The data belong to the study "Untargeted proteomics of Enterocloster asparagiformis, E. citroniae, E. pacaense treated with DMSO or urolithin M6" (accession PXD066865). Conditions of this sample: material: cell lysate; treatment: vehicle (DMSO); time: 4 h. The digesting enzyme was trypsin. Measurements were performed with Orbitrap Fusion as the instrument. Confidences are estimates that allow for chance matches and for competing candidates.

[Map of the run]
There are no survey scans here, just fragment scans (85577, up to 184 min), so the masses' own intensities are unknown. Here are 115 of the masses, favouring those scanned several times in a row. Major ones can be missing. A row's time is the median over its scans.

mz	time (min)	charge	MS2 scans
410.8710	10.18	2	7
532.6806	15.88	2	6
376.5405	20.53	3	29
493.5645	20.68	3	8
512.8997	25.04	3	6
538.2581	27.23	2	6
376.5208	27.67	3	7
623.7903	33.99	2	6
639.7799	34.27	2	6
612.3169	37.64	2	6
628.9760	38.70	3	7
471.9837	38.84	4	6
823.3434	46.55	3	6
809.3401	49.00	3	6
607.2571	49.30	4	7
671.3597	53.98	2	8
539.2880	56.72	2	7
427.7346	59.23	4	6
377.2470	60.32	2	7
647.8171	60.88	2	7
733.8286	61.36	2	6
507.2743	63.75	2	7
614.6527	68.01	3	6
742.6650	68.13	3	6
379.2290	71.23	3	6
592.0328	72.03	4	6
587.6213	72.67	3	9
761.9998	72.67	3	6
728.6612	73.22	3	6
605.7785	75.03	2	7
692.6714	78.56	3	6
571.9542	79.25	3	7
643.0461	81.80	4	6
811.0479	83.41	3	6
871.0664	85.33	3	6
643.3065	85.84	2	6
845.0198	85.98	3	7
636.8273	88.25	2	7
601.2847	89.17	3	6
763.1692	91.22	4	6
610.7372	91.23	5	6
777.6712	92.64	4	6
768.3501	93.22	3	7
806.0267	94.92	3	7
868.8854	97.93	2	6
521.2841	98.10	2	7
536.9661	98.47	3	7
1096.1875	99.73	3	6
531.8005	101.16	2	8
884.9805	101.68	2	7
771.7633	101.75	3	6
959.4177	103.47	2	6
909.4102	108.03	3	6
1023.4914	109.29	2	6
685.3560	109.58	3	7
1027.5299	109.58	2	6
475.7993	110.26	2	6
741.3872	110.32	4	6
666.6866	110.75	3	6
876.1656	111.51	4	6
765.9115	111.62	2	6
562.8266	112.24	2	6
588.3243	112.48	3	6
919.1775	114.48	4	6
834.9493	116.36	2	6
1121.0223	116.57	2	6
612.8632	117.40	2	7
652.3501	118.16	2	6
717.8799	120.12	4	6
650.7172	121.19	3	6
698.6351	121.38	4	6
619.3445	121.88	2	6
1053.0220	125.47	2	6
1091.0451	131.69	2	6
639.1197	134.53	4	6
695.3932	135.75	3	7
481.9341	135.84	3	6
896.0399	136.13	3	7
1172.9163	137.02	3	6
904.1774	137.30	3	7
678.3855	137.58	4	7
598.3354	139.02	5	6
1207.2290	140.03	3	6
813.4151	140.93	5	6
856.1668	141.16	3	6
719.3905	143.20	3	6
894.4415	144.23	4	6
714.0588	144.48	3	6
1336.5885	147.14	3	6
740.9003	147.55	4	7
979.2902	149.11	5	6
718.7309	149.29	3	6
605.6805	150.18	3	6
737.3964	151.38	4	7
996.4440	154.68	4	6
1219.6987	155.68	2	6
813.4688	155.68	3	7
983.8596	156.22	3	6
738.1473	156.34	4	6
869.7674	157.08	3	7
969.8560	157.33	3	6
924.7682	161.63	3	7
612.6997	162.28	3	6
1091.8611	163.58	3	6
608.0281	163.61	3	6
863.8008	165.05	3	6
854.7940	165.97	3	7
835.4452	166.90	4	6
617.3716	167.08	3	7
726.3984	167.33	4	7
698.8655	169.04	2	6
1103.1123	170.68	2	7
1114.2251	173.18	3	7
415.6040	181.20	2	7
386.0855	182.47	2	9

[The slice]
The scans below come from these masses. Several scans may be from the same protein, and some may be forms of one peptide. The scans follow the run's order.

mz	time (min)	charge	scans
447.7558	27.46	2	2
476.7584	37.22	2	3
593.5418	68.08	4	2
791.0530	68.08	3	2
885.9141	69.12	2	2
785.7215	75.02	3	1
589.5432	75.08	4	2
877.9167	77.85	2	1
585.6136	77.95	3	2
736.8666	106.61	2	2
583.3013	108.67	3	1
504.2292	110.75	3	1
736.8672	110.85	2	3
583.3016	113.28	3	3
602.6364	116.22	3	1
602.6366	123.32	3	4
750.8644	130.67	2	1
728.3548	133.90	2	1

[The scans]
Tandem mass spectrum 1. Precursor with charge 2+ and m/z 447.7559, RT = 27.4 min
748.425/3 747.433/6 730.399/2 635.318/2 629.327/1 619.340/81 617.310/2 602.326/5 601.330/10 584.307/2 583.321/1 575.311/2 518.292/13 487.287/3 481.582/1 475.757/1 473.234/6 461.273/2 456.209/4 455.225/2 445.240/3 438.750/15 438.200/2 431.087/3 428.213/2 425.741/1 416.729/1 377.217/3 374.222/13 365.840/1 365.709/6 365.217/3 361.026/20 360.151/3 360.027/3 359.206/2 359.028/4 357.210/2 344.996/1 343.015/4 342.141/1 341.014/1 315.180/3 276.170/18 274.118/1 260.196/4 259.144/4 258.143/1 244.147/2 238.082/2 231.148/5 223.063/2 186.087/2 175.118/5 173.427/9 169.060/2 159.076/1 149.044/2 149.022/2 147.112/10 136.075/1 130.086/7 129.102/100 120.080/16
Ranked matches:
1) FKTGSNLK (confident, 99%)
Source protein: Cell wall-binding repeat protein (CLOSTASPAR_06705, C0DBP8, [Clostridium] asparagiforme)
Peaks accounted for: immonium F = 120.080; y1-H2O = 129.102; y1-NH3 = 130.086; y1 = 147.112; internal-TG = 159.076; b2-NH3 = 259.144; y2 = 260.196; b2 = 276.170; y3-NH3 = 357.210; b3-H2O = 359.206; internal-TGSN = 360.151; y7-H2O++ = 365.217; y7-NH3++ = 365.709; y7++ = 374.222; b3 = 377.217; p-H2O++ = 438.750; y4 = 461.273; y5 = 518.292; y6-H2O = 601.330; y6 = 619.340; b6 = 635.318; y7 = 747.433

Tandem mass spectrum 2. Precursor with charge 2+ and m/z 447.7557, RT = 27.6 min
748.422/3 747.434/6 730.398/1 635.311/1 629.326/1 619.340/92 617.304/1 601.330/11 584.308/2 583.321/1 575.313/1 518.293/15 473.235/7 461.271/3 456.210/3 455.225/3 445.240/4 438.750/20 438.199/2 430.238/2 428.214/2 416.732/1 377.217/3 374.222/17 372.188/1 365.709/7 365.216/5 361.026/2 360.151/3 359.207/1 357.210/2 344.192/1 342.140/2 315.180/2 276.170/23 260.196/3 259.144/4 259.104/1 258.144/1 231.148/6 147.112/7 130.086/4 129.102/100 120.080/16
Same precursor as scan 1 and at about the same time. The peaks in common include scan 1's b6, y1, y2, y4, y5, y6, y7 and y7++.
Ranked matches:
1) FKTGSNLK (confident, 99%)
Source protein: Cell wall-binding repeat protein (CLOSTASPAR_06705, C0DBP8, [Clostridium] asparagiforme)
Peaks accounted for: immonium F = 120.080; y1-H2O = 129.102; y1-NH3 = 130.086; y1 = 147.112; internal-GSN = 259.104; b2-NH3 = 259.144; y2 = 260.196; b2 = 276.170; y3-NH3 = 357.210; b3-H2O = 359.207; internal-TGSN = 360.151; y7-H2O++ = 365.216; y7-NH3++ = 365.709; internal-GSNL = 372.188; y7++ = 374.222; b3 = 377.217; p-H2O++ = 438.750; y4 = 461.271; y5 = 518.293; y6-H2O = 601.330; b6-H2O = 617.304; y6 = 619.340; b6 = 635.311; y7 = 747.434

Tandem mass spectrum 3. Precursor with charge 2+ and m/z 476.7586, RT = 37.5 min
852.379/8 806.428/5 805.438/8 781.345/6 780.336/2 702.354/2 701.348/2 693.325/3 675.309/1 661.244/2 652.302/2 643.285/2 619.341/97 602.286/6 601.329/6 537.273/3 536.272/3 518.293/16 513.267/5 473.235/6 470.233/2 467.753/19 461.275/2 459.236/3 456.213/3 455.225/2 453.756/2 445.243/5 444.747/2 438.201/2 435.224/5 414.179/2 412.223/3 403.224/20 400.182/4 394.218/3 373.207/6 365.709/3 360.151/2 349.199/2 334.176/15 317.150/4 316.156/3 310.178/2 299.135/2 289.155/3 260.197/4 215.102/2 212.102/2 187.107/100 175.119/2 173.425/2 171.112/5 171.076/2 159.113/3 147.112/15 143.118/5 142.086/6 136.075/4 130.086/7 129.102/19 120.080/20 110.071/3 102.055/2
Relative to scan 1, this peptide measures about 58.01 Da heavier. Recurring here: scan 1's y1, y2, y4, y5 and y6. Shifted by that mass, divided by the ion's charge: that scan's b2 to 334.176, b3 to 435.224, b6 to 693.325, y7 to 805.438, y7++ to 403.224.
Ranked matches:
1) FK(cm)TGSNLK (likely, 75%)
2) something else (unlikely, 25%)
Source protein: Cell wall-binding repeat protein (CLOSTASPAR_06705, C0DBP8, [Clostridium] asparagiforme), if the peptide is right
Peaks accounted for: immonium F = 120.080; y1-H2O = 129.102; y1-NH3 = 130.086; y1 = 147.112; y2 = 260.197; y6++ = 310.178; b2-NH3 = 317.150; b2 = 334.176; internal-TGSN = 360.151; y7-H2O++ = 394.218; y7++ = 403.224; b3 = 435.224; y4 = 461.275; p-H2O++ = 467.753; y5 = 518.293; y6-H2O = 601.329; y6 = 619.341; b6-H2O = 675.309; b6 = 693.325; y7 = 805.438

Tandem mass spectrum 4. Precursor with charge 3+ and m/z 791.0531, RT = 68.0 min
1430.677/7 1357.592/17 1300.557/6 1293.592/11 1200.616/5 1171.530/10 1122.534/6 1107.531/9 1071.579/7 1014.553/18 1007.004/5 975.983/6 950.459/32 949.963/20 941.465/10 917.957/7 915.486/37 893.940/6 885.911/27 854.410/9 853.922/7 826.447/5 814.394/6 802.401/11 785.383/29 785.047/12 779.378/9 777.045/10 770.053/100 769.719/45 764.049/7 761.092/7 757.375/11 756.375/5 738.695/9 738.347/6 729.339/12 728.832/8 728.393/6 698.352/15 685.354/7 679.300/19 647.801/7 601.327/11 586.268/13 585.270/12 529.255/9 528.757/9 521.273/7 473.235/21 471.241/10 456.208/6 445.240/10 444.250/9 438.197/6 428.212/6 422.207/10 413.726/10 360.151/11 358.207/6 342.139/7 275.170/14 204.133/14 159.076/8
Ranked matches:
1) TGSNLKGSGLVGEDDDKLYM(ox)AGK (confident, 99%)
Source protein: Cell wall-binding repeat protein (CLOSTASPAR_06705, C0DBP8, [Clostridium] asparagiforme)
Peaks accounted for: b2 = 159.076; y2 = 204.133; y3 = 275.170; b4-H2O = 342.139; y4-CH4SO = 358.207; b4 = 360.151; y7++ = 413.726; y4 = 422.207; a5 = 445.240; b5-NH3 = 456.208; y8++ = 471.241; b5 = 473.235; y5-CH4SO = 521.273; y9++ = 528.757; y9++ iso1 = 529.255; y5 = 585.270; y10++ = 586.268; b6 = 601.327; y12++ = 679.300; y6 = 698.352; y13++ = 728.832; y13++ iso1 = 729.339; p-CH4SO+++ = 769.719; p-CH4SO+++ iso1 = 770.053; p-H2O+++ = 785.047; y14++ = 785.383; b9 = 802.401; y7 = 826.447; y17++ = 885.911; b18++ = 893.940; b10 = 915.486; y18-CH4SO++ = 917.957; y8 = 941.465; y18++ = 949.963; y18++ iso1 = 950.459; b11 = 1014.553; b12 = 1071.579; y10-CH4SO = 1107.531; y10 = 1171.530; b13 = 1200.616; y12-CH4SO = 1293.592; y11 = 1300.557; y12 = 1357.592; b15 = 1430.677

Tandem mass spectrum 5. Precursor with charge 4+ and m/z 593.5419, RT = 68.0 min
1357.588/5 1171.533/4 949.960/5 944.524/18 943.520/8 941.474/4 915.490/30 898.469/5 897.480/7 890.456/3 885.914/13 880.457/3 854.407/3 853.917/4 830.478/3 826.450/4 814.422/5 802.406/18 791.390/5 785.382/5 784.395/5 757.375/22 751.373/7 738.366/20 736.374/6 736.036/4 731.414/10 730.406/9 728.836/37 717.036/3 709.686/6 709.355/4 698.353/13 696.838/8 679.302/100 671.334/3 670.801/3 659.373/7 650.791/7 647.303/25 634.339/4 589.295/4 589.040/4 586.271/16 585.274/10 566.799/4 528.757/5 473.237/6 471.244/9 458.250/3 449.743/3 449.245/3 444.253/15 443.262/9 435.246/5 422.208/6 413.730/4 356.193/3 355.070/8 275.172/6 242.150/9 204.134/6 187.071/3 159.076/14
The same neutral mass as scan 4, at another charge and at about the same time. Shared peaks include scan 4's y10, y10++, y12, y12++, y13++, y14++, y17++ and y18++.
Ranked matches:
1) TGSNLKGSGLVGEDDDKLYM(ox)AGK (confident, 99%)
Source protein: Cell wall-binding repeat protein (CLOSTASPAR_06705, C0DBP8, [Clostridium] asparagiforme)
Peaks accounted for: b2 = 159.076; internal-GE = 187.071; y2 = 204.134; y3 = 275.172; y7++ = 413.730; y4 = 422.208; internal-SNLK = 443.262; b10-H2O++ = 449.245; b10-H2O++ iso1 = 449.743; b10++ = 458.250; y8++ = 471.244; b5 = 473.237; y9++ = 528.757; y5 = 585.274; y10++ = 586.271; p-H2O++++ = 589.040; p-H2O++++ iso1 = 589.295; y12-CH4SO++ = 647.303; y11++ = 650.791; y19+++ = 671.334; y12++ = 679.302; y13-CH4SO++ = 696.838; y6 = 698.353; y20+++ = 709.355; y20+++ iso1 = 709.686; y13++ = 728.836; y21+++ = 738.366; y22+++ = 757.375; b9-H2O = 784.395; y14++ = 785.382; b9 = 802.406; y7 = 826.450; y17-CH4SO++ = 853.917; y17++ = 885.914; b10-H2O = 897.480; b10-NH3 = 898.469; b10 = 915.490; y8 = 941.474; y18++ = 949.960; y10 = 1171.533; y12 = 1357.588

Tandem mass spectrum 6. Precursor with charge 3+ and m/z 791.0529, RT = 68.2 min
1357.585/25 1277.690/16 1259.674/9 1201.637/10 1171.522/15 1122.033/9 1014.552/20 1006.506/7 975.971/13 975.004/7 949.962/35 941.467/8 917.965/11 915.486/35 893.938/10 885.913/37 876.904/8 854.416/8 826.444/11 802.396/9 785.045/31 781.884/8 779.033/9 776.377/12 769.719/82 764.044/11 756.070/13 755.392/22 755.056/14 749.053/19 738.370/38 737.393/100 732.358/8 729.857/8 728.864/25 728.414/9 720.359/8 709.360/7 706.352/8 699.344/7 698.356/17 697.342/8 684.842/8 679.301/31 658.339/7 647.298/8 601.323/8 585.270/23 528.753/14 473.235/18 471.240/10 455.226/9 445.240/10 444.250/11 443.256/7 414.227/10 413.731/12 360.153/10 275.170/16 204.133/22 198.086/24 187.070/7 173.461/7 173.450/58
Same precursor as scan 4 and at about the same time. Shared peaks include scan 4's y8, y8++, y9++, y10, y12, y12++, y17++ and y18++.
Ranked matches:
1) TGSNLKGSGLVGEDDDKLYM(ox)AGK (confident, 99%)
Source protein: Cell wall-binding repeat protein (CLOSTASPAR_06705, C0DBP8, [Clostridium] asparagiforme)
Peaks accounted for: internal-GE = 187.070; y2 = 204.133; y3 = 275.170; b4 = 360.153; y7++ = 413.731; internal-SNLK = 443.256; a5 = 445.240; b5-H2O = 455.226; y8++ = 471.240; b5 = 473.235; y9++ = 528.753; y5 = 585.270; b6 = 601.323; y12-CH4SO++ = 647.298; b7 = 658.339; y12++ = 679.301; y6 = 698.356; p-CH4SO+++ = 769.719; y14-H2O++ = 776.377; p-H2O+++ = 785.045; b9 = 802.396; y7 = 826.444; y17-H2O++ = 876.904; y17++ = 885.913; b18++ = 893.938; b10 = 915.486; y18-CH4SO++ = 917.965; y8 = 941.467; y18++ = 949.962; y19++ = 1006.506; b11 = 1014.552; y10 = 1171.522; y12 = 1357.585

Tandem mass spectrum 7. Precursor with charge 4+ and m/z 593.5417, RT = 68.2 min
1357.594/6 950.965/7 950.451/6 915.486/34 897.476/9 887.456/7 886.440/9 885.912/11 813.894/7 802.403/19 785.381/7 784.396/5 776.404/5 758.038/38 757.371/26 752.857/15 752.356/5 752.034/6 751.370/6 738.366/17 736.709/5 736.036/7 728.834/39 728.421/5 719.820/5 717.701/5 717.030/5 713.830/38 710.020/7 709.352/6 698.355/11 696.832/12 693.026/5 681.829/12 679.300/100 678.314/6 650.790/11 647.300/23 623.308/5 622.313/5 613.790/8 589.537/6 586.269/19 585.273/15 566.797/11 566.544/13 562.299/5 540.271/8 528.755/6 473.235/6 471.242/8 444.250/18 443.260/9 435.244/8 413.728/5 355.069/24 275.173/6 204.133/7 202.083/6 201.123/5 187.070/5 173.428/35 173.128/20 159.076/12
Same neutral mass as scan 4, in a different charge state and at about the same time. The peaks in common include that scan's y8++, y9++, y10++, y12, y12++, y13++, y14++ and y17++.
Ranked matches:
1) TGSNLKGSGLVGEDDDKLYM(ox)AGK (confident, 99%)
Source protein: Cell wall-binding repeat protein (CLOSTASPAR_06705, C0DBP8, [Clostridium] asparagiforme)
Peaks accounted for: b2 = 159.076; internal-GE = 187.070; internal-SN = 202.083; y2 = 204.133; y3 = 275.173; y7++ = 413.728; internal-SNLK = 443.260; y8++ = 471.242; b5 = 473.235; y9++ = 528.755; y5 = 585.273; y10++ = 586.269; y12-CH4SO++ = 647.300; y11++ = 650.790; y12++ = 679.300; y13-CH4SO++ = 696.832; y6 = 698.355; y20+++ = 709.352; y13++ = 728.834; y21+++ = 738.366; y22+++ = 757.371; b9-H2O = 784.396; y14++ = 785.381; b9 = 802.403; y15++ = 813.894; y17++ = 885.912; b10-H2O = 897.476; b10 = 915.486; y12 = 1357.594

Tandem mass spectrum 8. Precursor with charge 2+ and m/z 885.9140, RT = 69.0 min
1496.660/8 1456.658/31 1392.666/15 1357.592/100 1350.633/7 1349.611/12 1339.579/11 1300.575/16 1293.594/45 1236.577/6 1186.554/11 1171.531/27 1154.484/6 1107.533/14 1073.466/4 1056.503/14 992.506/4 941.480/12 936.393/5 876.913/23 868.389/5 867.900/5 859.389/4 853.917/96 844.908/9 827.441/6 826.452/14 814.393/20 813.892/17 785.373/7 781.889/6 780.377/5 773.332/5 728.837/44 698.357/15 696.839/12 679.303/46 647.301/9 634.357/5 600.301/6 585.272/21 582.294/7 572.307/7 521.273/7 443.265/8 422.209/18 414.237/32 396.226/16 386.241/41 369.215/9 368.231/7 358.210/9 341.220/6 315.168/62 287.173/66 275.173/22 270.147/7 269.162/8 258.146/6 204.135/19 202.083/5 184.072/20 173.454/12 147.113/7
Against scan 6, the neutral mass is about 600.32 Da lighter. Recurring here: that scan's y3, y5, y6, y7, y8, y10, y12 and y12++. Moved by the same mass: that scan's b10 to 315.168 (b4 here), b11 to 414.237 (b5 here).
Ranked matches:
1) GSGLVGEDDDKLYM(ox)AGK (confident, 99%)
Source protein: Cell wall-binding repeat protein (CLOSTASPAR_06705, C0DBP8, [Clostridium] asparagiforme)
Peaks accounted for: y1 = 147.113; b3-H2O = 184.072; b3 = 202.083; y2 = 204.135; y3-NH3 = 258.146; y3 = 275.173; a4 = 287.173; b4 = 315.168; y4-CH4SO = 358.210; a5 = 386.241; b5-H2O = 396.226; b5 = 414.237; y4 = 422.209; y5-CH4SO = 521.273; a7 = 572.307; b7-H2O = 582.294; y5 = 585.272; b7 = 600.301; y6-CH4SO = 634.357; y12-CH4SO++ = 647.301; y12++ = 679.303; y13-CH4SO++ = 696.839; y6 = 698.357; y13++ = 728.837; y15-CH4SO++ = 781.889; y14++ = 785.373; y15++ = 813.892; y15++ iso1 = 814.393; y7 = 826.452; p-CH4SO++ = 853.917; p-H2O++ = 876.913; y8 = 941.480; y9-CH4SO = 992.506; y9 = 1056.503; y10-CH4SO = 1107.533; y10 = 1171.531; b12 = 1186.554; y11-CH4SO = 1236.577; y12-CH4SO = 1293.594; y11 = 1300.575; y12-H2O = 1339.579; y12 = 1357.592; y13-CH4SO = 1392.666; y13 = 1456.658; b14 = 1496.660

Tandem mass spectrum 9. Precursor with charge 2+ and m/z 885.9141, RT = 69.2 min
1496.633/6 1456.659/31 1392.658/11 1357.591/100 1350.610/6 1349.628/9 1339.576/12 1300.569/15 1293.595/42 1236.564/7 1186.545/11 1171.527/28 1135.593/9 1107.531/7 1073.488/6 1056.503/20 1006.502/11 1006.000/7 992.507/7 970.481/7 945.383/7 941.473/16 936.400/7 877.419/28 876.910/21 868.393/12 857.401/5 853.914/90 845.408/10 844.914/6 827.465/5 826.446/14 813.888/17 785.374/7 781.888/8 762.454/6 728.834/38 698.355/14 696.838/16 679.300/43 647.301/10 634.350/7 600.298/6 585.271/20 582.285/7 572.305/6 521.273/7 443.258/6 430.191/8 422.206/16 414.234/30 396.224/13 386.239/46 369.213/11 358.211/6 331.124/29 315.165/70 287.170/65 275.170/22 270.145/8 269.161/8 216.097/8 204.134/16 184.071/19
Same precursor as scan 8 and at about the same time. Recurring here: that scan's y10, y11, y12, y12++, y13, y13++, y14++ and y15++.
Ranked matches:
1) GSGLVGEDDDKLYM(ox)AGK (confident, 99%)
Source protein: Cell wall-binding repeat protein (CLOSTASPAR_06705, C0DBP8, [Clostridium] asparagiforme)
Peaks accounted for: b3-H2O = 184.071; y2 = 204.134; y3 = 275.170; a4 = 287.170; b4 = 315.165; a5 = 386.239; b5-H2O = 396.224; b5 = 414.234; y4 = 422.206; y5-CH4SO = 521.273; a7 = 572.305; b7-H2O = 582.285; y5 = 585.271; b7 = 600.298; y6-CH4SO = 634.350; y12-CH4SO++ = 647.301; y12++ = 679.300; y13-CH4SO++ = 696.838; y6 = 698.355; y13++ = 728.834; y7-CH4SO = 762.454; y15-CH4SO++ = 781.888; y14++ = 785.374; y15++ = 813.888; y7 = 826.446; p-CH4SO++ = 853.914; y16++ = 857.401; p-H2O++ = 876.910; p-H2O++ iso1 = 877.419; y8 = 941.473; b10 = 945.383; y9-CH4SO = 992.507; y9 = 1056.503; y10-CH4SO = 1107.531; y10 = 1171.527; b12 = 1186.545; y11-CH4SO = 1236.564; y12-CH4SO = 1293.595; y11 = 1300.569; y12-H2O = 1339.576; b13 = 1349.628; y12 = 1357.591; y13-CH4SO = 1392.658; y13 = 1456.659

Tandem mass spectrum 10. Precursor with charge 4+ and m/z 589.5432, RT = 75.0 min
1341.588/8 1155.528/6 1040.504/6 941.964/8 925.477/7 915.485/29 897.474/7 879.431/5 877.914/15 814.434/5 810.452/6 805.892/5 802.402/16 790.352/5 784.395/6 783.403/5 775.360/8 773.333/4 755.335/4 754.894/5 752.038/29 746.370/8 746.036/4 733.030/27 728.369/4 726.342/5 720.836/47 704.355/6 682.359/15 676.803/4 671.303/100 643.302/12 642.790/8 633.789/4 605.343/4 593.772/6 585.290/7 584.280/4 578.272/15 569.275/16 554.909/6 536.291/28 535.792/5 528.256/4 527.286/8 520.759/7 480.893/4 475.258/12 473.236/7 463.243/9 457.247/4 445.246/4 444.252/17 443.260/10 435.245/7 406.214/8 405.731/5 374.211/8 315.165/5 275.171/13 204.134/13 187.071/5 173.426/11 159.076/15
Relative to scan 6, this peptide measures about 15.99 Da lighter. Recurring here: that scan's b5, b9, b10, y2 and y3. Shifted by that mass, divided by the ion's charge: scan 6's y5 to 569.275, y6 to 682.359, y7 to 810.452, y7++ to 405.731, y8 to 925.477.
Ranked matches:
1) TGSNLKGSGLVGEDDDKLYMAGK (confident, 99%)
Source protein: Cell wall-binding repeat protein (CLOSTASPAR_06705, C0DBP8, [Clostridium] asparagiforme)
Peaks accounted for: b2 = 159.076; internal-GE = 187.071; y2 = 204.134; y3 = 275.171; internal-SNL = 315.165; y7++ = 405.731; y4 = 406.214; internal-SNLK = 443.260; y8++ = 463.243; b5 = 473.236; y13+++ = 480.893; y9++ = 520.759; b12-H2O++ = 527.286; b12++ = 536.291; y5 = 569.275; y10++ = 578.272; p-NH3++++ = 585.290; y11-H2O++ = 633.789; y11++ = 642.790; y12++ = 671.303; y6 = 682.359; y13++ = 720.836; y21+++ = 733.030; y22+++ = 752.038; b9-H2O = 784.395; b9 = 802.402; y15++ = 805.892; y7 = 810.452; y17++ = 877.914; b10-H2O = 897.474; b10 = 915.485; y8 = 925.477; y18++ = 941.964; y9 = 1040.504; y10 = 1155.528; y12 = 1341.588

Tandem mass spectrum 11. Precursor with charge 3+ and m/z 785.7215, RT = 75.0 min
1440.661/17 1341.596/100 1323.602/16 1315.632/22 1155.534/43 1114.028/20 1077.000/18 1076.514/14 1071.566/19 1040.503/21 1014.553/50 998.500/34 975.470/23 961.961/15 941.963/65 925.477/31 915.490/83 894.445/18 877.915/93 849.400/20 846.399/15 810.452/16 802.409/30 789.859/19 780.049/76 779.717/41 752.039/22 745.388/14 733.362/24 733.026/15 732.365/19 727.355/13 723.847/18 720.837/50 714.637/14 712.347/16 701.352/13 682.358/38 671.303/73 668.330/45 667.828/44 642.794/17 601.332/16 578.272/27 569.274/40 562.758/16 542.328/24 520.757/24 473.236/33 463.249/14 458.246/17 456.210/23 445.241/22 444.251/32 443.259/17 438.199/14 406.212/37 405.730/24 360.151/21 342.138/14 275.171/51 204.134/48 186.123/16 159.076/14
Same neutral mass as scan 10, at another charge and at about the same time. The peaks in common include scan 10's y11++, y12, y12++, y13++, y17++, y18++, y21+++ and y22+++.
Ranked matches:
1) TGSNLKGSGLVGEDDDKLYMAGK (confident, 99%)
Source protein: Cell wall-binding repeat protein (CLOSTASPAR_06705, C0DBP8, [Clostridium] asparagiforme)
Peaks accounted for: b2 = 159.076; y2-H2O = 186.123; y2 = 204.134; y3 = 275.171; b4-H2O = 342.138; b4 = 360.151; y7++ = 405.730; y4 = 406.212; internal-SNLK = 443.259; a5 = 445.241; b5-NH3 = 456.210; b10++ = 458.246; y8++ = 463.249; b5 = 473.236; y9++ = 520.757; y5 = 569.274; y10++ = 578.272; b6 = 601.332; y11++ = 642.794; y12++ = 671.303; y6 = 682.358; y13++ = 720.837; y21+++ = 733.026; y21+++ iso1 = 733.362; b8 = 745.388; y22+++ = 752.039; p-H2O+++ = 779.717; p-NH3+++ = 780.049; b9 = 802.409; y7 = 810.452; y16++ = 849.400; y17++ = 877.915; b10 = 915.490; y8 = 925.477; y18++ = 941.963; b19++ = 975.470; y19++ = 998.500; b11 = 1014.553; y9 = 1040.503; b12 = 1071.566; b21++ = 1076.514; y10 = 1155.534; b14 = 1315.632; y12-H2O = 1323.602; y12 = 1341.596; y13 = 1440.661

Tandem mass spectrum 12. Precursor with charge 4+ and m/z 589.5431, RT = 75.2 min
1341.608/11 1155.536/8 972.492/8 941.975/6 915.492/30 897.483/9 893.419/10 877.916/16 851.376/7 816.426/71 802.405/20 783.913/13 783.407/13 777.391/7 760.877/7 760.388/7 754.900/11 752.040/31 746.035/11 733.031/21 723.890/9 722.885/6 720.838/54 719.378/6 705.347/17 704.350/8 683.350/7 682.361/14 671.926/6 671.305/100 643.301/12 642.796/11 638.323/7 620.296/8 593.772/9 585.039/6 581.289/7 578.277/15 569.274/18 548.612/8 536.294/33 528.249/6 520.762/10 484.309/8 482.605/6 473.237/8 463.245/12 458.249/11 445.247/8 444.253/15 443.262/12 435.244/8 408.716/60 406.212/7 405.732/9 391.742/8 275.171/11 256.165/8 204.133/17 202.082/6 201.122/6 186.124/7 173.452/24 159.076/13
Same precursor as scan 10 and at about the same time. Shared peaks include scan 10's y11++, y12, y12++, y13++, y17++, y18++, y21+++ and y22+++.
Ranked matches:
1) TGSNLKGSGLVGEDDDKLYMAGK (confident, 99%)
Source protein: Cell wall-binding repeat protein (CLOSTASPAR_06705, C0DBP8, [Clostridium] asparagiforme)
Peaks accounted for: b2 = 159.076; y2-H2O = 186.124; internal-SN = 202.082; y2 = 204.133; y3 = 275.171; y7++ = 405.732; y4 = 406.212; internal-SNLK = 443.262; b10++ = 458.249; y8++ = 463.245; b5 = 473.237; y9++ = 520.762; b12++ = 536.294; y5 = 569.274; y10++ = 578.277; p-H2O++++ = 585.039; y11++ = 642.796; y11++ iso1 = 643.301; y12++ = 671.305; y6 = 682.361; y13++ = 720.838; y21+++ = 733.031; y22+++ = 752.040; y14++ = 777.391; b9 = 802.405; y17++ = 877.916; b10-H2O = 897.483; b10 = 915.492; y18++ = 941.975; y10 = 1155.536; y12 = 1341.608

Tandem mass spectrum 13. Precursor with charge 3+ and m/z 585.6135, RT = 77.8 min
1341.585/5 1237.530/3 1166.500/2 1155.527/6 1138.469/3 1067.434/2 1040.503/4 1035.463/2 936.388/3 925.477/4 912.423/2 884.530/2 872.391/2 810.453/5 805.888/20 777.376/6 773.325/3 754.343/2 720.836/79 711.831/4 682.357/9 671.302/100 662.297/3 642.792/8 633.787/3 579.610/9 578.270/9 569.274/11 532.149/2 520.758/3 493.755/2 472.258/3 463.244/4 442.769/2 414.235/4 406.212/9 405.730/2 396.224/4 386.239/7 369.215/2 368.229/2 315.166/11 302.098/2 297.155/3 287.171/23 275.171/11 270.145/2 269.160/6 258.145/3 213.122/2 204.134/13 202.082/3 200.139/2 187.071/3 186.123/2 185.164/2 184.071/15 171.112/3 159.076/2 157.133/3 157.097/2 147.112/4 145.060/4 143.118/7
Against scan 8, the neutral mass is about 15.99 Da lighter. Shared peaks include scan 8's b3, b4, b5, y1, y2 and y3. Shifted by that mass: scan 8's y4 to 406.212, y5 to 569.274, y6 to 682.357, y7 to 810.453, y8 to 925.477.
Ranked matches:
1) GSGLVGEDDDKLYMAGK (confident, 99%)
Source protein: Cell wall-binding repeat protein (CLOSTASPAR_06705, C0DBP8, [Clostridium] asparagiforme)
Peaks accounted for: internal-GL-CO = 143.118; b2 = 145.060; y1 = 147.112; internal-VG = 157.097; internal-GE-CO = 159.076; internal-GL = 171.112; b3-H2O = 184.071; y2-H2O = 186.123; internal-GE = 187.071; b3 = 202.082; y2 = 204.134; y3-NH3 = 258.145; y3 = 275.171; a4 = 287.171; b4-H2O = 297.155; internal-GED = 302.098; b4 = 315.166; a5 = 386.239; b5-H2O = 396.224; y7++ = 405.730; y4 = 406.212; b5 = 414.235; y8++ = 463.244; y9++ = 520.758; y5 = 569.274; y10++ = 578.270; p-H2O+++ = 579.610; y11-H2O++ = 633.787; y11++ = 642.792; y12-H2O++ = 662.297; y12++ = 671.302; y6 = 682.357; y13-H2O++ = 711.831; y13++ = 720.836; y14++ = 777.376; y15++ = 805.888; y7 = 810.453; y8 = 925.477; y9 = 1040.503; y10 = 1155.527; y12 = 1341.585

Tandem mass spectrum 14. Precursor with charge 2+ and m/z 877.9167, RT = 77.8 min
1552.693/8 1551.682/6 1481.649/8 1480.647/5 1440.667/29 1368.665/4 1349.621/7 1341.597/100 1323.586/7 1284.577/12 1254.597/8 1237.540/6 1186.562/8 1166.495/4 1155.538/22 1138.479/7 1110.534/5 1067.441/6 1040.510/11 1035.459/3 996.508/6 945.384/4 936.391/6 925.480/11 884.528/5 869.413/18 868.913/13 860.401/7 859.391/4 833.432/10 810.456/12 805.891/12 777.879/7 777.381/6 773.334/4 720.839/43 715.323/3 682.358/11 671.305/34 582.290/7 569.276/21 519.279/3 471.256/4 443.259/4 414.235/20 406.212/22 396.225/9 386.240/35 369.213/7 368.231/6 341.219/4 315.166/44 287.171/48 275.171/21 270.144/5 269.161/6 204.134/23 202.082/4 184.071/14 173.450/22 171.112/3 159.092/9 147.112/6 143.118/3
The same neutral mass as scan 13, in a different charge state and at about the same time. Recurring here: that scan's y8, y9, y10, y12, y12++, y13++, y14++ and y15++.
Ranked matches:
1) GSGLVGEDDDKLYMAGK (confident, 99%)
Source protein: Cell wall-binding repeat protein (CLOSTASPAR_06705, C0DBP8, [Clostridium] asparagiforme)
Peaks accounted for: internal-GL-CO = 143.118; y1 = 147.112; internal-GL = 171.112; b3-H2O = 184.071; b3 = 202.082; y2 = 204.134; y3 = 275.171; a4 = 287.171; b4 = 315.166; a5 = 386.240; b5-H2O = 396.225; y4 = 406.212; b5 = 414.235; a6 = 443.259; b6 = 471.256; y5 = 569.276; b7-H2O = 582.290; y12++ = 671.305; y6 = 682.358; b8 = 715.323; y13++ = 720.839; y14++ = 777.381; y14++ iso1 = 777.879; y15++ = 805.891; y7 = 810.456; p-H2O++ = 868.913; p-H2O++ iso1 = 869.413; y8 = 925.480; b10 = 945.384; y9 = 1040.510; y10 = 1155.538; b12 = 1186.562; y11 = 1284.577; y12-H2O = 1323.586; y12 = 1341.597; b13 = 1349.621; y13 = 1440.667; b14 = 1480.647; b14 iso1 = 1481.649

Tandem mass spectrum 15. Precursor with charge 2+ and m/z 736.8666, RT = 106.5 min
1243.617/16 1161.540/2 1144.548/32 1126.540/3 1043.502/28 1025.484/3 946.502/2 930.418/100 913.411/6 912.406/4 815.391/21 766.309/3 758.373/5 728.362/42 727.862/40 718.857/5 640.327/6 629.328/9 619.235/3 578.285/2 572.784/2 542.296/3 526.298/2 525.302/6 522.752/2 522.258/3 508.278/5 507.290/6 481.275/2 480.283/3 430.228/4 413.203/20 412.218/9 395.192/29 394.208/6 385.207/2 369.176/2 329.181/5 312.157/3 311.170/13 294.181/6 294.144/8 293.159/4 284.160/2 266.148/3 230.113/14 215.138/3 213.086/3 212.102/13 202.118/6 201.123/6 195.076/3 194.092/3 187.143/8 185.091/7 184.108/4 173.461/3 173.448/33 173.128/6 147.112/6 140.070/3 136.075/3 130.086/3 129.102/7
Ranked matches:
1) QTVTIDGESFTFK (confident, 99%)
Source protein: Cell wall-binding repeat protein (CLOSTASPAR_06705, C0DBP8, [Clostridium] asparagiforme)
Peaks accounted for: y1-H2O = 129.102; y1-NH3 = 130.086; y1 = 147.112; internal-TV-CO = 173.128; internal-TI-CO = 187.143; internal-TV = 201.123; a2 = 202.118; b2-H2O = 212.102; b2-NH3 = 213.086; internal-TI = 215.138; b2 = 230.113; y2 = 294.181; b3-H2O = 311.170; b3-NH3 = 312.157; b3 = 329.181; b4-H2O = 412.218; b4-NH3 = 413.203; b4 = 430.228; y9++ = 522.258; b5-H2O = 525.302; y4 = 542.296; y10++ = 572.784; y5 = 629.328; b6-H2O = 640.327; p-H2O++ = 727.862; p-H2O++ iso1 = 728.362; y6 = 758.373; y7 = 815.391; y8-H2O = 912.406; y8 = 930.418; y9-H2O = 1025.484; y9 = 1043.502; y10-H2O = 1126.540; y10 = 1144.548; b11-H2O = 1161.540; y11 = 1243.617

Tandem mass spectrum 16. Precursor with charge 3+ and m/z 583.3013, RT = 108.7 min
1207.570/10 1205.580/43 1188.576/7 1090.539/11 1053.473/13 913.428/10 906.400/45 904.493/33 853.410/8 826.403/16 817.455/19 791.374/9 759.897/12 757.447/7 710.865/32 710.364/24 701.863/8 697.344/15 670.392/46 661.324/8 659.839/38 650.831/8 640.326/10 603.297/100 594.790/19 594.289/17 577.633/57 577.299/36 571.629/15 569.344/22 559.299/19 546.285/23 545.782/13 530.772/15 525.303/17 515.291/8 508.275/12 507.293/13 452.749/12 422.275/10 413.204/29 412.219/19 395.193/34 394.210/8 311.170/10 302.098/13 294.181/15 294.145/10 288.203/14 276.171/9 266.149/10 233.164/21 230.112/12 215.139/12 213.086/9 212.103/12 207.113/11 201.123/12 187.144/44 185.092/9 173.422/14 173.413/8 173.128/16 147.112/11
Compared with scan 15, the neutral mass is about 275.16 Da heavier. Shared peaks include scan 15's b2, y1 and y2. Shifted by that mass, divided by the ion's charge: that scan's y4 to 817.455 (y6 here), y5 to 904.493 (y7 here), y7 to 1090.539 (y9 here), y8 to 1205.580 (y10 here), y9++ to 659.839 (y11++ here).
Ranked matches:
1) QTVTIDGESFTFKFK (confident, 99%)
Source protein: Cell wall-binding repeat protein (CLOSTASPAR_06705, C0DBP8, [Clostridium] asparagiforme)
Peaks accounted for: y1 = 147.112; internal-TV-CO = 173.128; internal-TI-CO = 187.144; internal-TV = 201.123; b2-H2O = 212.103; b2-NH3 = 213.086; internal-TI = 215.139; b2 = 230.112; y2-H2O = 276.171; y2 = 294.181; internal-DGE = 302.098; b3-H2O = 311.170; b4-H2O = 412.219; b4-NH3 = 413.204; y3 = 422.275; y7++ = 452.749; b5-H2O = 525.303; y9++ = 545.782; y4 = 569.344; p-H2O+++ = 577.299; p-NH3+++ = 577.633; y10-H2O++ = 594.289; y10-NH3++ = 594.790; y10++ = 603.297; b6-H2O = 640.326; y11-H2O++ = 650.831; y11++ = 659.839; y5 = 670.392; b7-H2O = 697.344; y12++ = 710.364; y12++ iso1 = 710.865; y13++ = 759.897; y6 = 817.455; b8-H2O = 826.403; y7 = 904.493; b9-H2O = 913.428; y9 = 1090.539; y10 = 1205.580

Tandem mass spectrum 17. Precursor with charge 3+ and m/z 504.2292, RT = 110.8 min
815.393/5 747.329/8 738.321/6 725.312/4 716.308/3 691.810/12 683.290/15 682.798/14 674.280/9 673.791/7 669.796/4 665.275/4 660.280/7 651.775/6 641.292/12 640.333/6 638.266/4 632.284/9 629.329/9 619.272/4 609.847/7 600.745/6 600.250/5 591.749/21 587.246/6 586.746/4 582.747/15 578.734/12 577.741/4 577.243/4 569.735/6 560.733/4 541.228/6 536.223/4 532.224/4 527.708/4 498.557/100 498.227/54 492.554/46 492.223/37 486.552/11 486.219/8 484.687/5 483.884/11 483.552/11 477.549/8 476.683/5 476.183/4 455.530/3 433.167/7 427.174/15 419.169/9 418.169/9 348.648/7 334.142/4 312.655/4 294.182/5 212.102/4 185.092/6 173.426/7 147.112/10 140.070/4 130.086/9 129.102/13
Compared with scan 15, this peptide measures about 37.95 Da heavier. Shared peaks include that scan's y1, y2, y5 and y7. Moved by the same mass, divided by the ion's charge: that scan's y9++ to 541.228, y10++ to 591.749.
Ranked matches:
1) QTVTIDGESFTFK with a calcium ion in place of two protons (+37.947 Da); the site is not settled (probable, 90%)
Source protein: Cell wall-binding repeat protein (CLOSTASPAR_06705, C0DBP8, [Clostridium] asparagiforme)
Peaks accounted for: y1-H2O = 129.102; y1-NH3 = 130.086; y1 = 147.112; b2-H2O = 212.102; y2 = 294.182; y8++ = 484.687; p-H2O+++ = 498.227; p-NH3+++ = 498.557; y9-H2O++ = 532.224; y9++ = 541.228; y10-H2O++ = 582.747; y10++ = 591.749; y5 = 629.329; y11-H2O++ = 632.284; y11++ = 641.292; y12-H2O++ = 682.798; y12-NH3++ = 683.290; y12++ = 691.810; y7 = 815.393

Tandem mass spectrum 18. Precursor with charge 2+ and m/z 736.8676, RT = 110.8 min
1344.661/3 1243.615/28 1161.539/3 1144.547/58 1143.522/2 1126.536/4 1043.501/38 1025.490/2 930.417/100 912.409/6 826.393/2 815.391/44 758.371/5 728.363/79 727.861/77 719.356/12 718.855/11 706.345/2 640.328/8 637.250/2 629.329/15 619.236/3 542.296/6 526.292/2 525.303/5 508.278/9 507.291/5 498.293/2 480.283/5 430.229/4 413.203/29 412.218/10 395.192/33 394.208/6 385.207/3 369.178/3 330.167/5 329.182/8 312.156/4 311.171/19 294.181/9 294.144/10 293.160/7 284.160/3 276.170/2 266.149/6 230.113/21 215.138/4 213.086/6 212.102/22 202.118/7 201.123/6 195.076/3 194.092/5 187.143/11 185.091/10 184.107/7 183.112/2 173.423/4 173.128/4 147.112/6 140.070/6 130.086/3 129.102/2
Same precursor as scan 15, but 4 min later. Recurring here: that scan's y4, y5, y6, y7, y8, y9, y10 and y11.
Ranked matches:
1) QTVTIDGESFTFK (confident, 99%)
Source protein: Cell wall-binding repeat protein (CLOSTASPAR_06705, C0DBP8, [Clostridium] asparagiforme)
Peaks accounted for: y1-H2O = 129.102; y1-NH3 = 130.086; y1 = 147.112; internal-TV-CO = 173.128; internal-TV-H2O = 183.112; internal-TI-CO = 187.143; internal-TV = 201.123; a2 = 202.118; b2-H2O = 212.102; b2-NH3 = 213.086; internal-TI = 215.138; b2 = 230.113; y2-H2O = 276.170; y2 = 294.181; b3-H2O = 311.171; b3-NH3 = 312.156; b3 = 329.182; internal-TID = 330.167; b4-H2O = 412.218; b4-NH3 = 413.203; b4 = 430.229; b5-H2O = 525.303; y4 = 542.296; y5 = 629.329; b6-H2O = 640.328; p-H2O++ = 727.861; p-H2O++ iso1 = 728.363; y6 = 758.371; y7 = 815.391; b8-H2O = 826.393; y8-H2O = 912.409; y8 = 930.417; y9-H2O = 1025.490; y9 = 1043.501; y10-H2O = 1126.536; y10 = 1144.547; b11-H2O = 1161.539; y11 = 1243.615; y12 = 1344.661

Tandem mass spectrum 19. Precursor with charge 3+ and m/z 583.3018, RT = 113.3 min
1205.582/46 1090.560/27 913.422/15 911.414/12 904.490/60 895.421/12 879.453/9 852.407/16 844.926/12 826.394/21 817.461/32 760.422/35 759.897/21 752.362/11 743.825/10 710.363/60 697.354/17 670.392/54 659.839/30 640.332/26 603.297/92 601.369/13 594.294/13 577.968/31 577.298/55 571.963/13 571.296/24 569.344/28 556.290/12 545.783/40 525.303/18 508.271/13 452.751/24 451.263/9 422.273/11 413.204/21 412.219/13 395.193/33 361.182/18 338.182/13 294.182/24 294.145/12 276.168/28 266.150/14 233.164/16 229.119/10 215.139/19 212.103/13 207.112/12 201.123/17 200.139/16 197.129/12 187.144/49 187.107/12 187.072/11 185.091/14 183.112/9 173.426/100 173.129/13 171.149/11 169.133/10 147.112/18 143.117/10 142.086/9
Same precursor as scan 16, but 5 min later. Shared peaks include that scan's y7++, y9, y9++, y10, y10++, y11++, y12++ and y13++.
Ranked matches:
1) QTVTIDGESFTFKFK (confident, 99%)
Source protein: Cell wall-binding repeat protein (CLOSTASPAR_06705, C0DBP8, [Clostridium] asparagiforme)
Peaks accounted for: y1 = 147.112; internal-TV-CO = 173.129; internal-TV-H2O = 183.112; internal-GE = 187.072; internal-TI-CO = 187.144; internal-TI-H2O = 197.129; internal-TV = 201.123; b2-H2O = 212.103; internal-TI = 215.139; internal-ID = 229.119; y2 = 294.182; b4-H2O = 412.219; b4-NH3 = 413.204; y3 = 422.273; y7++ = 452.751; y8-H2O++ = 508.271; b5-H2O = 525.303; y9++ = 545.783; y4 = 569.344; p-H2O+++ = 577.298; y10-H2O++ = 594.294; y10++ = 603.297; b6-H2O = 640.332; y11++ = 659.839; y5 = 670.392; b7-H2O = 697.354; y12++ = 710.363; y13++ = 759.897; y6 = 817.461; b8-H2O = 826.394; y7 = 904.490; b9-H2O = 913.422; y9 = 1090.560; y10 = 1205.582

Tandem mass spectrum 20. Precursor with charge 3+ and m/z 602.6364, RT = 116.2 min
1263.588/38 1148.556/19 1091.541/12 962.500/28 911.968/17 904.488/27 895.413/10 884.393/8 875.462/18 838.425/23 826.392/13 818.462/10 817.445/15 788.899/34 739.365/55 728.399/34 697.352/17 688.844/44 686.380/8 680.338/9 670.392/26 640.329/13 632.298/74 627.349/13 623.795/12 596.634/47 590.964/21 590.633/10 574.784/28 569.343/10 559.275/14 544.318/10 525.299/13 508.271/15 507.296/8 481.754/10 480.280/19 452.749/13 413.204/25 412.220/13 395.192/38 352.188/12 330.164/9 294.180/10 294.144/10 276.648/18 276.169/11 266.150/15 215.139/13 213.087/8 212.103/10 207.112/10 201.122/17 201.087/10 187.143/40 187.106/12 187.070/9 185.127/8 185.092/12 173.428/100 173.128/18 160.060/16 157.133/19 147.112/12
Relative to scan 19, this peptide measures about 58.00 Da heavier. Recurring here: that scan's y1 and y2. Shifted by that mass: that scan's y3 to 480.280, y4 to 627.349, y5 to 728.399, y6 to 875.462, y7 to 962.500.
Ranked matches:
1) QTVTIDGESFTFK(cm)FK (likely, 75%)
2) something else (unlikely, 25%)
Source protein: Cell wall-binding repeat protein (CLOSTASPAR_06705, C0DBP8, [Clostridium] asparagiforme), if the peptide is right
Peaks accounted for: y1 = 147.112; internal-TV-CO = 173.128; internal-GE = 187.070; internal-TI-CO = 187.143; internal-TV = 201.122; b2-H2O = 212.103; b2-NH3 = 213.087; internal-TI = 215.139; y2-H2O = 276.169; y2 = 294.180; internal-TID = 330.164; b4-H2O = 412.220; b4-NH3 = 413.204; y3 = 480.280; y7++ = 481.754; b5-H2O = 525.299; y9++ = 574.784; p-H2O+++ = 596.634; y4 = 627.349; y10++ = 632.298; b6-H2O = 640.329; y11++ = 688.844; b7-H2O = 697.352; y5 = 728.399; y12++ = 739.365; y13++ = 788.899; b8-H2O = 826.392; y6 = 875.462; y7 = 962.500; y8 = 1091.541; y9 = 1148.556; y10 = 1263.588

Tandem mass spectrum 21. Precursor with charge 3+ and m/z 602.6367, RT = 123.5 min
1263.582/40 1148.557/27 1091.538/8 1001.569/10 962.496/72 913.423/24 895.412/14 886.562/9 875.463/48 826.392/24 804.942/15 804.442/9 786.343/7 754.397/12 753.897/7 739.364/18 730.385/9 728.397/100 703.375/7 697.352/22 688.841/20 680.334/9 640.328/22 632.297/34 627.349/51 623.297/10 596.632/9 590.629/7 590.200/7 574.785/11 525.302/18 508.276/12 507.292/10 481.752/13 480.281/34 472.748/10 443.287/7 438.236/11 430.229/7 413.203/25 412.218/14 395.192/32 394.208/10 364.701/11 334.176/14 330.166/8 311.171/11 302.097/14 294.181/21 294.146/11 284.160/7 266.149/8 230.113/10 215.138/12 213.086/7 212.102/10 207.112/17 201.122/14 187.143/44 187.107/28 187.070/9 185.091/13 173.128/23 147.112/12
Against scan 19, the neutral mass is about 58.00 Da heavier. Recurring here: scan 19's y1 and y2. Moved by the same mass: that scan's y3 to 480.281, y4 to 627.349, y5 to 728.397, y6 to 875.463, y7 to 962.496.
Ranked matches:
1) QTVTIDGESFTFK(cm)FK (likely, 75%)
2) something else (unlikely, 25%)
Source protein: Cell wall-binding repeat protein (CLOSTASPAR_06705, C0DBP8, [Clostridium] asparagiforme), if the peptide is right
Peaks accounted for: y1 = 147.112; internal-TV-CO = 173.128; internal-GE = 187.070; internal-TI-CO = 187.143; internal-TV = 201.122; b2-H2O = 212.102; b2-NH3 = 213.086; internal-TI = 215.138; b2 = 230.113; y2 = 294.181; internal-DGE = 302.097; b3-H2O = 311.171; internal-TID = 330.166; internal-FK(cm) = 334.176; y5++ = 364.701; b4-H2O = 412.218; b4-NH3 = 413.203; b4 = 430.229; y6++ = 438.236; y7-H2O++ = 472.748; y3 = 480.281; y7++ = 481.752; b5-H2O = 525.302; y9++ = 574.785; p-H2O+++ = 596.632; y10-H2O++ = 623.297; y4 = 627.349; y10++ = 632.297; b6-H2O = 640.328; y11++ = 688.841; b7-H2O = 697.352; y5 = 728.397; y12++ = 739.364; b8-H2O = 826.392; y6 = 875.463; b9-H2O = 913.423; y7 = 962.496; y8 = 1091.538; y9 = 1148.557; y10 = 1263.582

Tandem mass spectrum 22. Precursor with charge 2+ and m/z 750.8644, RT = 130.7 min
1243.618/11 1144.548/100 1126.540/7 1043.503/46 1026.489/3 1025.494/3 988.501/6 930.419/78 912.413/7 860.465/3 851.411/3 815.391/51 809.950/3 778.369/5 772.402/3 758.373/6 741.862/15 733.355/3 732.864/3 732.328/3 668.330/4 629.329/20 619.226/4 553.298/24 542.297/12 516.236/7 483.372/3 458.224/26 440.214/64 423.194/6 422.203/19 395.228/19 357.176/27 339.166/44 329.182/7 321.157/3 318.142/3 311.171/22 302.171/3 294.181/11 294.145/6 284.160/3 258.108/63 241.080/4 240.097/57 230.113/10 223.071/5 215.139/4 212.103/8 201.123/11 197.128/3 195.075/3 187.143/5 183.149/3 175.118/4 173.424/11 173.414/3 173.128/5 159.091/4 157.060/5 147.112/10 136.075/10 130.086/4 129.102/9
Compared with scan 18, this peptide measures about 27.99 Da heavier. The peaks in common include that scan's y4, y5, y6, y7, y8, y9, y10 and y11. Moved by the same mass: that scan's b2 to 258.108, b3 to 357.176, b4 to 458.224.
Ranked matches:
1) (fo)-QTVTIDGESFTFK (probable, 90%)
Source protein: Cell wall-binding repeat protein (CLOSTASPAR_06705, C0DBP8, [Clostridium] asparagiforme)
Peaks accounted for: y1-H2O = 129.102; y1-NH3 = 130.086; y1 = 147.112; b1 = 157.060; internal-TV-CO = 173.128; internal-TI-CO = 187.143; internal-TI-H2O = 197.128; internal-TV = 201.123; internal-TI = 215.139; a2 = 230.113; b2-H2O = 240.097; b2-NH3 = 241.080; b2 = 258.108; internal-TVT-H2O = 284.160; y2 = 294.181; internal-TVT = 302.171; a3 = 329.182; b3-H2O = 339.166; b3 = 357.176; y3 = 395.228; b4-H2O = 440.214; b4 = 458.224; y4 = 542.297; b5-H2O = 553.298; y5 = 629.329; b6-H2O = 668.330; p-H2O++ = 741.862; y6 = 758.373; y7 = 815.391; y8-H2O = 912.413; y8 = 930.419; y9-H2O = 1025.494; y9-H2O iso1 = 1026.489; y9 = 1043.503; y10-H2O = 1126.540; y10 = 1144.548; y11 = 1243.618

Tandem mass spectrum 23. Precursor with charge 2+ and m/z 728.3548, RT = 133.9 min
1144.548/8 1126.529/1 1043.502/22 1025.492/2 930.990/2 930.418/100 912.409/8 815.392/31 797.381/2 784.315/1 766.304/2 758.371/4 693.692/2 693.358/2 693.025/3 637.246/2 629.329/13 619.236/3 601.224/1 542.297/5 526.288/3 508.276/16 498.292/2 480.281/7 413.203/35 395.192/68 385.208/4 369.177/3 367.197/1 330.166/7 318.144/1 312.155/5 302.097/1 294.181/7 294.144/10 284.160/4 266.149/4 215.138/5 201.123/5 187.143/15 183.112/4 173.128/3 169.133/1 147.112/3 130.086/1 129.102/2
Against scan 15, this peptide measures about 17.02 Da lighter. Shared peaks include scan 15's y2, y4, y5, y6, y7, y8, y9 and y10. Shifted by that mass: that scan's b3 to 312.155, b4 to 413.203.
Ranked matches:
1) (pyro)-QTVTIDGESFTFK (confident, 99%)
Source protein: Cell wall-binding repeat protein (CLOSTASPAR_06705, C0DBP8, [Clostridium] asparagiforme)
Peaks accounted for: y1-H2O = 129.102; y1-NH3 = 130.086; y1 = 147.112; internal-TV-CO = 173.128; internal-TV-H2O = 183.112; internal-TI-CO = 187.143; internal-TV = 201.123; internal-TI = 215.138; a3 = 284.160; b3-H2O = 294.144; y2 = 294.181; internal-DGE = 302.097; b3 = 312.155; internal-TID = 330.166; a4 = 385.208; b4-H2O = 395.192; b4 = 413.203; a5 = 498.292; b5-H2O = 508.276; b5 = 526.288; y4 = 542.297; y5 = 629.329; y6 = 758.371; y7-H2O = 797.381; y7 = 815.392; y8-H2O = 912.409; y8 = 930.418; y9-H2O = 1025.492; y9 = 1043.502; y10 = 1144.548

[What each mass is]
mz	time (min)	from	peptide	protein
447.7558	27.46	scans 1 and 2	FKTGSNLK	Cell wall-binding repeat protein (C0DBP8)
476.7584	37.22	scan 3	FK(cm)TGSNLK (uncertain)	Cell wall-binding repeat protein (C0DBP8), if the peptide is right
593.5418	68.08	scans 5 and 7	TGSNLKGSGLVGEDDDKLYM(ox)AGK	Cell wall-binding repeat protein (C0DBP8)
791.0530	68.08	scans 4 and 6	TGSNLKGSGLVGEDDDKLYM(ox)AGK	Cell wall-binding repeat protein (C0DBP8)
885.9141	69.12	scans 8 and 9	GSGLVGEDDDKLYM(ox)AGK	Cell wall-binding repeat protein (C0DBP8)
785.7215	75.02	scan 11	TGSNLKGSGLVGEDDDKLYMAGK	Cell wall-binding repeat protein (C0DBP8)
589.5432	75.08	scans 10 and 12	TGSNLKGSGLVGEDDDKLYMAGK	Cell wall-binding repeat protein (C0DBP8)
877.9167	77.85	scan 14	GSGLVGEDDDKLYMAGK	Cell wall-binding repeat protein (C0DBP8)
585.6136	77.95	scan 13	GSGLVGEDDDKLYMAGK	Cell wall-binding repeat protein (C0DBP8)
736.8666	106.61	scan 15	QTVTIDGESFTFK	Cell wall-binding repeat protein (C0DBP8)
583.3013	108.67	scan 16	QTVTIDGESFTFKFK	Cell wall-binding repeat protein (C0DBP8)
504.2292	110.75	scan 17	QTVTIDGESFTFK with a calcium ion in place of two protons (+37.947 Da) (unlocalised)	Cell wall-binding repeat protein (C0DBP8)
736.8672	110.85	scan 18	QTVTIDGESFTFK	Cell wall-binding repeat protein (C0DBP8)
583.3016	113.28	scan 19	QTVTIDGESFTFKFK	Cell wall-binding repeat protein (C0DBP8)
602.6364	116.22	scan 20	QTVTIDGESFTFK(cm)FK (uncertain)	Cell wall-binding repeat protein (C0DBP8), if the peptide is right
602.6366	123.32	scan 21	QTVTIDGESFTFK(cm)FK (uncertain)	Cell wall-binding repeat protein (C0DBP8), if the peptide is right
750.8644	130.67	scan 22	(fo)-QTVTIDGESFTFK	Cell wall-binding repeat protein (C0DBP8)
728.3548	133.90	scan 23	(pyro)-QTVTIDGESFTFK	Cell wall-binding repeat protein (C0DBP8)

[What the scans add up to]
- Scans 1, 2, 4, 5, 6, 7, 8, 9, 10, 11, 12, 13, 14, 15, 16, 17, 18, 19, 22 and 23: 5 peptides of Cell wall-binding repeat protein (CLOSTASPAR_06705, C0DBP8, [Clostridium] asparagiforme). These scans cover residues 365-402 of its 501 residues. Scans 3, 20 and 21 may belong here too.